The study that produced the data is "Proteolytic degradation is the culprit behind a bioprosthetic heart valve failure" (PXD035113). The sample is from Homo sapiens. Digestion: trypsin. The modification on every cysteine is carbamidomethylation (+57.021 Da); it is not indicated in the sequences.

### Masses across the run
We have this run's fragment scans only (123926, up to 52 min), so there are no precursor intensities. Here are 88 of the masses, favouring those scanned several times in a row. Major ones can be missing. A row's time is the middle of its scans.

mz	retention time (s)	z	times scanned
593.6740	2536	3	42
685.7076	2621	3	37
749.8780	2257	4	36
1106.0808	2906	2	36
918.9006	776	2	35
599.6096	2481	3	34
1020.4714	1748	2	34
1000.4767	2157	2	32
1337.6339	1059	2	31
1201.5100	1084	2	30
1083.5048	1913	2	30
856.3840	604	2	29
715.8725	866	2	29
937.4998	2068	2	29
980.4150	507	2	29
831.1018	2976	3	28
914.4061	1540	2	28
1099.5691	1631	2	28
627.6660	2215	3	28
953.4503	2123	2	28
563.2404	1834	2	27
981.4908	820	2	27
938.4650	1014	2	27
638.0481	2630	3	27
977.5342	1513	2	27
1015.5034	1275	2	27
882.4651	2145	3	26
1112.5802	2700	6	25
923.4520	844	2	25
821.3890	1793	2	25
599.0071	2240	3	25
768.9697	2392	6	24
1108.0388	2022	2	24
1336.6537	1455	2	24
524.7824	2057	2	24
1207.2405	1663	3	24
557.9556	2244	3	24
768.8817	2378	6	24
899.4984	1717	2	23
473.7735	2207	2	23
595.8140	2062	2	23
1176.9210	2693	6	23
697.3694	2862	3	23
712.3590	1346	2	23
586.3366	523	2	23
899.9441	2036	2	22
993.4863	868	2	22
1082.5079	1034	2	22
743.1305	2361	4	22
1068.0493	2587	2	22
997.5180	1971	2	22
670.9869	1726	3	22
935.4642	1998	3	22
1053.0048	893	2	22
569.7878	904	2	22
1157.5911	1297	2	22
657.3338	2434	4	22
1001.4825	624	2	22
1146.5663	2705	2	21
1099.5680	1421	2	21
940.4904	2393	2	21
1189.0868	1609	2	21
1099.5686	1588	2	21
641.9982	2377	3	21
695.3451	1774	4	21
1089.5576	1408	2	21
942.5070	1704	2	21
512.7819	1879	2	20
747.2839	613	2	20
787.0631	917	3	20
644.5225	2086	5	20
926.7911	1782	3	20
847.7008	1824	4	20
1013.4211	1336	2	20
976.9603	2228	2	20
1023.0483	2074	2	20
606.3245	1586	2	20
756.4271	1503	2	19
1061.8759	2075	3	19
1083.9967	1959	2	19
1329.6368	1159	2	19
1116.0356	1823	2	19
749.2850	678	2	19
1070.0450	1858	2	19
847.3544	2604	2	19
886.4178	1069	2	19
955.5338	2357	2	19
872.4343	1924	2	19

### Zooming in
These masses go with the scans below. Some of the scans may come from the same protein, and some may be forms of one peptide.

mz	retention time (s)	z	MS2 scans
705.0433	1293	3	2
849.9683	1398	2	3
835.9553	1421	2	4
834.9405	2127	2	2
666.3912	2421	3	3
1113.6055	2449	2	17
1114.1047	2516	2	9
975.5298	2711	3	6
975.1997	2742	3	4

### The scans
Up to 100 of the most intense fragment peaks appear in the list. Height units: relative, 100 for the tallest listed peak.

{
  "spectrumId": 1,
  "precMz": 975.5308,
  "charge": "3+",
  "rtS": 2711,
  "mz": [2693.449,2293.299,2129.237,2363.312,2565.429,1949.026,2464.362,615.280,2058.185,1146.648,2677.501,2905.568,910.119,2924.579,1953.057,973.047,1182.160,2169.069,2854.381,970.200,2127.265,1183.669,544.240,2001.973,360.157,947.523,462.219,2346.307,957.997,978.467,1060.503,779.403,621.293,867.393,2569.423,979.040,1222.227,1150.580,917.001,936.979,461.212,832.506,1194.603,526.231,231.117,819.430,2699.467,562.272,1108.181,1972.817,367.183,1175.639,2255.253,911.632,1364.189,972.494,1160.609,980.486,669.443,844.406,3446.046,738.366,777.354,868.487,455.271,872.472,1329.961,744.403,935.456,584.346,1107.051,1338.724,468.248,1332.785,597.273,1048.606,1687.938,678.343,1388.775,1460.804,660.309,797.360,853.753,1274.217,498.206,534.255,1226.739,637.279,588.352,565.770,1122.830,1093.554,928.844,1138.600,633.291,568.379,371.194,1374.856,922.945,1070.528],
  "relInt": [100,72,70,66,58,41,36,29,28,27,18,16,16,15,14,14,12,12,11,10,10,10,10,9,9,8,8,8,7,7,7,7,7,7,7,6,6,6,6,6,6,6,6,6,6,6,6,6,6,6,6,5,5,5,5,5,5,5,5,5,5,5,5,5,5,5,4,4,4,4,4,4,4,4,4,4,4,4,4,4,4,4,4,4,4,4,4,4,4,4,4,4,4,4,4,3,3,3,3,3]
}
Peptide call: MVETTAYALLTSLNLKDIN(deam)YVNPVIK (likely, 75%); alternatively MVETTAYALLTSLNLKDINYVN(deam)PVIK (unlikely, 5%)
Protein: Complement C5 (C5, P01031), if the peptide is right
Identified fragments for the first candidate:
- b2, 231.12
- b3, 360.16
- b4, 461.21
- b5-H2O, 544.24
- b6-H2O, 615.28
- b6, 633.29
- y7, 832.51
- b8, 867.39
- y8, 947.52
- y17++, 973.05
- b9, 980.49
- b10, 1093.55
- y20++, 1146.65
- y10, 1175.64
- y21++, 1182.16
- b11, 1194.60
- y23-H2O++, 1274.22
- y24-H2O++, 1338.72
- y25-NH3++, 1388.78
- y18, 2058.19
- y19, 2129.24
- y21-NH3, 2346.31
- y21, 2363.31
- y22, 2464.36
- y23, 2565.43
- precursor, 2924.58

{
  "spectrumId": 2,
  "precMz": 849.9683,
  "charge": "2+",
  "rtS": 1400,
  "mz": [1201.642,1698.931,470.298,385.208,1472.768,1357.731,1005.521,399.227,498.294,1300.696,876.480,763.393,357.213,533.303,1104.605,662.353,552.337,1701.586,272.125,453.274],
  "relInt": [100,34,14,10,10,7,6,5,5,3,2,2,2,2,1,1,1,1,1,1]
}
Peptide call: IIDGVPVEITEKETR (confident, 99%)
Protein: Periostin (POSTN, Q15063)
Identified fragments:
- DGV internal, 272.13
- IDGV internal, 385.21
- b4, 399.23
- a5, 470.30
- b5, 498.29
- y4, 533.30
- y5, 662.35
- y6, 763.39
- y7, 876.48
- y8, 1005.52
- y9, 1104.61
- y10, 1201.64
- y11, 1300.70
- y12, 1357.73
- y13, 1472.77
- precursor, 1698.93

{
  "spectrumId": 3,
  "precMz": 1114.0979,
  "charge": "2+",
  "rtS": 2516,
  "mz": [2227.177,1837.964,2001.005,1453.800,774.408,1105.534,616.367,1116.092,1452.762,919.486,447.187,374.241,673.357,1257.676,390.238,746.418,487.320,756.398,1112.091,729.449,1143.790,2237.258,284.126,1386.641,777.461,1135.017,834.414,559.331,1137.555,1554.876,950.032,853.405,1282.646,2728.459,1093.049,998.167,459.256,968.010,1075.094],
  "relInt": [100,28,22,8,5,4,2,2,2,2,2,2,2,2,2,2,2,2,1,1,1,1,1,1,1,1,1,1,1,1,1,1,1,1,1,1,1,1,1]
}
Peptide call: LLYPADTPVGN(deam)DQLLEILNK (likely, 70%); alternatively LLYPADTPVGNDQ(deam)LLEILNK (unlikely, 20%)
Protein: Periostin (POSTN, Q15063)
Identified fragments for the first candidate:
- PAD internal, 284.13
- y3, 374.24
- b3, 390.24
- YPAD internal, 447.19
- y4, 487.32
- y5, 616.37
- b6, 673.36
- y6, 729.45
- b7-H2O, 756.40
- b7, 774.41
- y17++, 919.49
- y11, 1257.68
- y13, 1453.80
- y17, 1837.96
- y18, 2001.01

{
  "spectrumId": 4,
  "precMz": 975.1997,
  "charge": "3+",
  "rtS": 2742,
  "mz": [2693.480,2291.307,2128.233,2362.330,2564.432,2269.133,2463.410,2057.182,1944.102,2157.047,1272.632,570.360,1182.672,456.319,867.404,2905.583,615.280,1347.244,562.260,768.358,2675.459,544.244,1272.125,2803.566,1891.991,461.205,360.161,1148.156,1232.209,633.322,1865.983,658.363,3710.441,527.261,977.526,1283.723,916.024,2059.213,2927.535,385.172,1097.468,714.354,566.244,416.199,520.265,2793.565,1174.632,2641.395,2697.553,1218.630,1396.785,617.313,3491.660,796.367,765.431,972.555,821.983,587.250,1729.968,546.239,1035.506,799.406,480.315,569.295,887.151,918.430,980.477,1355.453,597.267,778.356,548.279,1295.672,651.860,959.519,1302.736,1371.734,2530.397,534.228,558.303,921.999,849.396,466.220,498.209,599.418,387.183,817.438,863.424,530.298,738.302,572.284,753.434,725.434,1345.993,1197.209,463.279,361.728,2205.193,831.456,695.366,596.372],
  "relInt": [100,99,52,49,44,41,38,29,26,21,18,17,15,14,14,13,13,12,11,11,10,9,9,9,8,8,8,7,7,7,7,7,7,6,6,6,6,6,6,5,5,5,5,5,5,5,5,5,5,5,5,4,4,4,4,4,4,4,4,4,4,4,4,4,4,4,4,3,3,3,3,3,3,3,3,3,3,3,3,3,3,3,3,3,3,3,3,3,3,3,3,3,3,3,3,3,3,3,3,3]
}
Peptide call: MVETTAYALLTSLNLKDINYVNPVIK (confident, 99%)
Protein: Complement C5 (C5, P01031)
Identified fragments:
- b3, 360.16
- y4, 456.32
- b4, 461.21
- b5-H2O, 544.24
- b5, 562.26
- y5, 570.36
- b6-H2O, 615.28
- y13++, 765.43
- a7, 768.36
- b7-H2O, 778.36
- b7, 796.37
- y14++, 821.98
- b8-H2O, 849.40
- b8, 867.40
- y16++, 916.02
- y17++, 972.56
- b9, 980.48
- y10, 1174.63
- y22++, 1232.21
- y11, 1302.74
- y24++, 1347.24
- y25++, 1396.79
- y15, 1729.97
- y17, 1944.10
- y18, 2057.18
- y19, 2128.23
- y20, 2291.31
- y21, 2362.33
- y22, 2463.41
- y23, 2564.43
- y24-H2O, 2675.46
- y24, 2693.48

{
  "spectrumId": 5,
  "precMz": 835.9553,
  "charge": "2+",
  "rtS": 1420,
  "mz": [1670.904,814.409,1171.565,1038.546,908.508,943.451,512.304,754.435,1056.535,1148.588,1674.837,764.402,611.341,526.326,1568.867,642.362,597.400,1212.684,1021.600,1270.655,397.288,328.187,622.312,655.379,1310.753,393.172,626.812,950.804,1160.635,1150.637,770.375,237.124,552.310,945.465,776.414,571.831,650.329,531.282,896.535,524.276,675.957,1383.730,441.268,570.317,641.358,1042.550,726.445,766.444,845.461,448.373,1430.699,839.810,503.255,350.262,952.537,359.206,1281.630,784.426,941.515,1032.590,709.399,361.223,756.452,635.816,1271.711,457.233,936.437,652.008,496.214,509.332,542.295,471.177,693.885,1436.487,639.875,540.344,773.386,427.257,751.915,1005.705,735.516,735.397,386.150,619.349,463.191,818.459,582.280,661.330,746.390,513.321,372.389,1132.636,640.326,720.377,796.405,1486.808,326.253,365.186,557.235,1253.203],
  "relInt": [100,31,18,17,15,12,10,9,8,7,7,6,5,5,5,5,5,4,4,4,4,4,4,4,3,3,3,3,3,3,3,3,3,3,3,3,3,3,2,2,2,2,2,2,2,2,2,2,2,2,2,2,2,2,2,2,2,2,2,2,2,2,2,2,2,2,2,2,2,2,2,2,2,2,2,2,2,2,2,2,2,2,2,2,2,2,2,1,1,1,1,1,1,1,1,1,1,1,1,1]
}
Peptide call: GSTFKEIPVTVYTTK (probable, 90%)
Protein: Periostin (POSTN, Q15063)
Identified fragments:
- b4, 393.17
- b5-H2O, 503.26
- y5, 611.34
- y11++, 639.88
- y8, 908.51
- b9-H2O, 941.52
- y9, 1021.60
- b10-H2O, 1042.55
- y10-H2O, 1132.64
- y10, 1150.64
- precursor, 1670.90

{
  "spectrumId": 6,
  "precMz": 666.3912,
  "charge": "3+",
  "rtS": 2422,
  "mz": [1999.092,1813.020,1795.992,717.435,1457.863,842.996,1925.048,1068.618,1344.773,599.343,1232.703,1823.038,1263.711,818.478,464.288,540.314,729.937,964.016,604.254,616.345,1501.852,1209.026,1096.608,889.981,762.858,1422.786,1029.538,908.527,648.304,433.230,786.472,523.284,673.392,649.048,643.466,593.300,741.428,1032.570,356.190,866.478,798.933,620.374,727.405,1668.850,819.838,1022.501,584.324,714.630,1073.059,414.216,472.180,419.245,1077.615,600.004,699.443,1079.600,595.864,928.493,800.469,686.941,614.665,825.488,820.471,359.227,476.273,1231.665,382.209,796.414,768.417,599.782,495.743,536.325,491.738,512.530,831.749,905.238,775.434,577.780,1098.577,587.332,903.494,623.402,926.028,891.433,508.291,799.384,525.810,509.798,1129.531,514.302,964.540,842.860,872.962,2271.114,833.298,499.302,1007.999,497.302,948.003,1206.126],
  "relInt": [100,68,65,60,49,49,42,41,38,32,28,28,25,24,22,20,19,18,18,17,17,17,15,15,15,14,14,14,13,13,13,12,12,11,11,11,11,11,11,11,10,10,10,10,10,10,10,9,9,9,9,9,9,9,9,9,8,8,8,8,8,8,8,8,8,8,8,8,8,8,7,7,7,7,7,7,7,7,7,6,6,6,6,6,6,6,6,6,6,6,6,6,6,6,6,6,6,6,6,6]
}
Peptide call: ALQNIILYHLTPGVFIGK (confident, 99%)
Protein: Periostin (POSTN, Q15063)
Identified fragments:
- LQN internal, 356.19
- LYH internal, 414.22
- y4, 464.29
- PGVFI internal, 514.30
- b5-NH3, 523.28
- y10-H2O++, 525.81
- b5, 540.31
- y11++, 616.35
- y6, 620.37
- y7, 717.44
- y8-H2O, 800.47
- y8, 818.48
- y15++, 843.00
- b17++, 926.03
- y10, 1068.62
- y11, 1231.67
- b11-NH3, 1263.71
- y12, 1344.77
- y13, 1457.86
- y16-NH3, 1795.99
- y16, 1813.02

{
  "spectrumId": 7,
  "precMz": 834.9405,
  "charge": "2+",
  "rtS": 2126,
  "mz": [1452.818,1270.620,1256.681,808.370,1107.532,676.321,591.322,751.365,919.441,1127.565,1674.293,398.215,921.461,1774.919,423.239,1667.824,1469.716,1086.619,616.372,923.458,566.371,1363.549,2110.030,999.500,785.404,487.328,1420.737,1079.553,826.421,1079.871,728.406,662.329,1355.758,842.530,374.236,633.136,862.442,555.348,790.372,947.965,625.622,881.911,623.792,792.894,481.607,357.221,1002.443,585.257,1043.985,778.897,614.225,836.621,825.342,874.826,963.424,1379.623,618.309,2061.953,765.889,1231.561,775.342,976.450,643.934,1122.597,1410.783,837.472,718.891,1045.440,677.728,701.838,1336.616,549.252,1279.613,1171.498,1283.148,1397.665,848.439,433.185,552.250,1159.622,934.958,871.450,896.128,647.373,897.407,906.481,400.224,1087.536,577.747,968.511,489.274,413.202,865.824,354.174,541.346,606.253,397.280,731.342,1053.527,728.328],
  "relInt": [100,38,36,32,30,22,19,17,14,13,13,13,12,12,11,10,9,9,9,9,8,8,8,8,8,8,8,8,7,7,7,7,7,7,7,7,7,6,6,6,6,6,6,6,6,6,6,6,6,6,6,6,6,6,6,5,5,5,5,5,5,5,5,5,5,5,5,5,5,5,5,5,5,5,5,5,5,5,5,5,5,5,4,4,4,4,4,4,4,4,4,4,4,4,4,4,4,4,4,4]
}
Peptide call: DTPVGNDQLLEILNK (confident, 98%)
Protein: Periostin (POSTN, Q15063)
Identified fragments:
- y3, 374.24
- b4, 413.20
- y4, 487.33
- y10-H2O++, 591.32
- y5, 616.37
- precursor-NH3++, 826.42
- y7, 842.53
- b10, 1053.53
- y11, 1256.68
- y12, 1355.76
- y13, 1452.82

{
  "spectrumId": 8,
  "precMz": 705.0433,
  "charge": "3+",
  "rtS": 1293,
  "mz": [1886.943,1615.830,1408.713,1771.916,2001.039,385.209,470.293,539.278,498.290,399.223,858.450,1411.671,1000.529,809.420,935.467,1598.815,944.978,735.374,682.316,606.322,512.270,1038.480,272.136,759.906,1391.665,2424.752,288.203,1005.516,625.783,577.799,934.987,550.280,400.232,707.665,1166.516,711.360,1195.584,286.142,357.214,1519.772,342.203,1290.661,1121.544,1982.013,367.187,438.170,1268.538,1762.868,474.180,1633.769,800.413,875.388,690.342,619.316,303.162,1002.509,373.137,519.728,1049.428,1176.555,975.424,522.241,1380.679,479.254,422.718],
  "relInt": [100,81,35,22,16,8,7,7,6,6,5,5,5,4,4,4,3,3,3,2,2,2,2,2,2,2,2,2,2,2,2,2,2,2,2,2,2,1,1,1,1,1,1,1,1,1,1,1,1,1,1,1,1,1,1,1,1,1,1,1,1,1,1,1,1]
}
Relative to scan 2, the neutral mass is about 414.19 Da heavier. The peaks in common include that scan's b4 and b5. Moved by the same mass: that scan's y7 to 1290.66 (y10 here), y10 to 1615.83 (y13 here), y12 to 1771.92 (y15 here), y13 to 1886.94 (y16 here).
Peptide call: IIDGVPVEITEKETREER (probable, 90%)
Protein: Periostin (POSTN, Q15063)
Identified fragments:
- IDG internal, 286.14
- b3, 342.20
- IDGV internal, 385.21
- b4, 399.22
- a5, 470.29
- b5, 498.29
- y5, 690.34
- y16-NH3++, 935.47
- y17++, 1000.53
- y10, 1290.66
- y13-NH3, 1598.82
- y13, 1615.83
- y15, 1771.92
- y16, 1886.94
- y17-H2O, 1982.01

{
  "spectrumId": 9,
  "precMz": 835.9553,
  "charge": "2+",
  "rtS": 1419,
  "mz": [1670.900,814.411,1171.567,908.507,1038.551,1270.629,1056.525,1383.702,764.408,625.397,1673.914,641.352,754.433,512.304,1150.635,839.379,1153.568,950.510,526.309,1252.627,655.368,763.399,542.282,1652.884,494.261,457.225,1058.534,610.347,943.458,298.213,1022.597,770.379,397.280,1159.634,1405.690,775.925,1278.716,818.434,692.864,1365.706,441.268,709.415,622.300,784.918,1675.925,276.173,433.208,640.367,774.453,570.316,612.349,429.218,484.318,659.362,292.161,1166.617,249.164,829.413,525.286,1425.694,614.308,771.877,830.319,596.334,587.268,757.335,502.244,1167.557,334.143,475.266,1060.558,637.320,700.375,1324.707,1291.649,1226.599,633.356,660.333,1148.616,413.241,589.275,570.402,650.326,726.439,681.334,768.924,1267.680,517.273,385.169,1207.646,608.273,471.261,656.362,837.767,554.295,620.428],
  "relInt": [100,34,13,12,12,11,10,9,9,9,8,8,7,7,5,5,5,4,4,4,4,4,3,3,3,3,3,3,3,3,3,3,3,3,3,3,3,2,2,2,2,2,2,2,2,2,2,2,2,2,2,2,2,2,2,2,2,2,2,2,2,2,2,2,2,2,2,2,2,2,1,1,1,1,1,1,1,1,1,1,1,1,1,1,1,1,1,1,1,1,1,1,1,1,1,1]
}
Peptide call: GSTFKEIPVTVYTTK (probable, 90%)
Protein: Periostin (POSTN, Q15063)
Identified fragments:
- b9-H2O++, 471.26
- y4-H2O, 494.26
- b7, 763.40
- y8, 908.51
- b10, 1060.56
- y10, 1150.64
- b11, 1159.63
- y11, 1278.72
- precursor, 1670.90

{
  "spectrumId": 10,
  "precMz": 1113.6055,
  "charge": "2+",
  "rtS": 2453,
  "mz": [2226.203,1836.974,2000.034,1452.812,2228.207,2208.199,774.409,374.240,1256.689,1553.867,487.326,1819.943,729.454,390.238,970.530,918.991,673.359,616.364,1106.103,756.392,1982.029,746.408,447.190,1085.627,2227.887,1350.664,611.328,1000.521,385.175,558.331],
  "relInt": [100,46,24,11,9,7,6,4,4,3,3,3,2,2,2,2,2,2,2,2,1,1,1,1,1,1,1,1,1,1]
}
Against scan 7, the neutral mass is about 557.33 Da heavier. Shared peaks include scan 7's y3, y4, y5, y11 and y13. Shifted by that mass: that scan's b4 to 970.53 (b9 here).
Peptide call: LLYPADTPVGNDQLLEILNK (confident, 99%)
Protein: Periostin (POSTN, Q15063)
Identified fragments:
- y3, 374.24
- PADT internal, 385.18
- b3, 390.24
- YPAD internal, 447.19
- y4, 487.33
- b5, 558.33
- y5, 616.36
- b6, 673.36
- y6, 729.45
- a7, 746.41
- b7-H2O, 756.39
- b7, 774.41
- y17++, 918.99
- b9, 970.53
- y18++, 1000.52
- y9, 1085.63
- y11, 1256.69
- y13, 1452.81
- y14, 1553.87
- y17-NH3, 1819.94
- y17, 1836.97
- y18-H2O, 1982.03
- y18, 2000.03
- precursor, 2226.20

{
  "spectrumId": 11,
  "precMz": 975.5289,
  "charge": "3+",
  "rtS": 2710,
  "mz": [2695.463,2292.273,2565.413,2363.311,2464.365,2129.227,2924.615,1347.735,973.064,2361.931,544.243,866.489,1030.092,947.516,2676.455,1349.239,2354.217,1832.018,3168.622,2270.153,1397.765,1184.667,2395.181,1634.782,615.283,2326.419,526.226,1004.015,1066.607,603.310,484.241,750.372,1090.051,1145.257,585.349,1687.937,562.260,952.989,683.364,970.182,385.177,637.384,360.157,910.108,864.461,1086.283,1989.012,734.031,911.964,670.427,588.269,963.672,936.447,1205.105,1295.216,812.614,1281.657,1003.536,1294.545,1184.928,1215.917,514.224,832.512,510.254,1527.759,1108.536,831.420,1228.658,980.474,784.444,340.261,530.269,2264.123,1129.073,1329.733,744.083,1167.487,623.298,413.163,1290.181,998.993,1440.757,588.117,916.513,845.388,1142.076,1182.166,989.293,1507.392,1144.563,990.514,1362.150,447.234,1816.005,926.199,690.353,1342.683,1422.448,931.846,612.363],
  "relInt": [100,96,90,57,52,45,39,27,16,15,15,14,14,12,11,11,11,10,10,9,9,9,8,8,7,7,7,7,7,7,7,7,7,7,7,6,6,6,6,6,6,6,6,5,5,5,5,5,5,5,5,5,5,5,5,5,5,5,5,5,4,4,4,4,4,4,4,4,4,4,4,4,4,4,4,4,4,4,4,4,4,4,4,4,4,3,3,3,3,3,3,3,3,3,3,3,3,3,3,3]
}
Peptide call: MVETTAYALLTSLNLKDINYVN(deam)PVIK (unlikely, 20%); alternatively MVETTAYALLTSLNLKDIN(deam)YVNPVIK (unlikely, 15%)
Protein: Complement C5 (C5, P01031), if the peptide is right
Identified fragments for the first candidate:
- b3, 360.16
- b5-H2O, 544.24
- b5, 562.26
- b6-H2O, 615.28
- y16++, 916.51
- y25+++, 931.85
- y8, 947.52
- y17++, 973.06
- b9, 980.47
- y21++, 1182.17
- b12, 1281.66
- y24++, 1347.74
- y16, 1832.02
- y19, 2129.23
- y20, 2292.27
- b21, 2354.22
- y21, 2363.31
- y22, 2464.37
- y23, 2565.41
- y24-H2O, 2676.46

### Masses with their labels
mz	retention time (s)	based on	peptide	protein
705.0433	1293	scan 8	IIDGVPVEITEKETREER	POSTN
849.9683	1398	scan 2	IIDGVPVEITEKETR	POSTN
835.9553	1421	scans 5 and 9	GSTFKEIPVTVYTTK	POSTN
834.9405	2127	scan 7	DTPVGNDQLLEILNK	POSTN
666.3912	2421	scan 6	ALQNIILYHLTPGVFIGK	POSTN
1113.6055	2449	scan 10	LLYPADTPVGNDQLLEILNK	POSTN
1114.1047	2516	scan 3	LLYPADTPVGN(deam)DQLLEILNK (site uncertain)	POSTN
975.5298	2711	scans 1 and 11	MVETTAYALLTSLNLKDIN(deam)YVNPVIK (uncertain)	C5, if the peptide is right
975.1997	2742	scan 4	MVETTAYALLTSLNLKDINYVNPVIK	C5

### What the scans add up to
- Scans 2, 3, 5, 6, 7, 8, 9 and 10: 6 peptides of Periostin (POSTN, Q15063). These scans cover residues 558-575, 627-646, 658-672 and 736-753 of its 836 residues.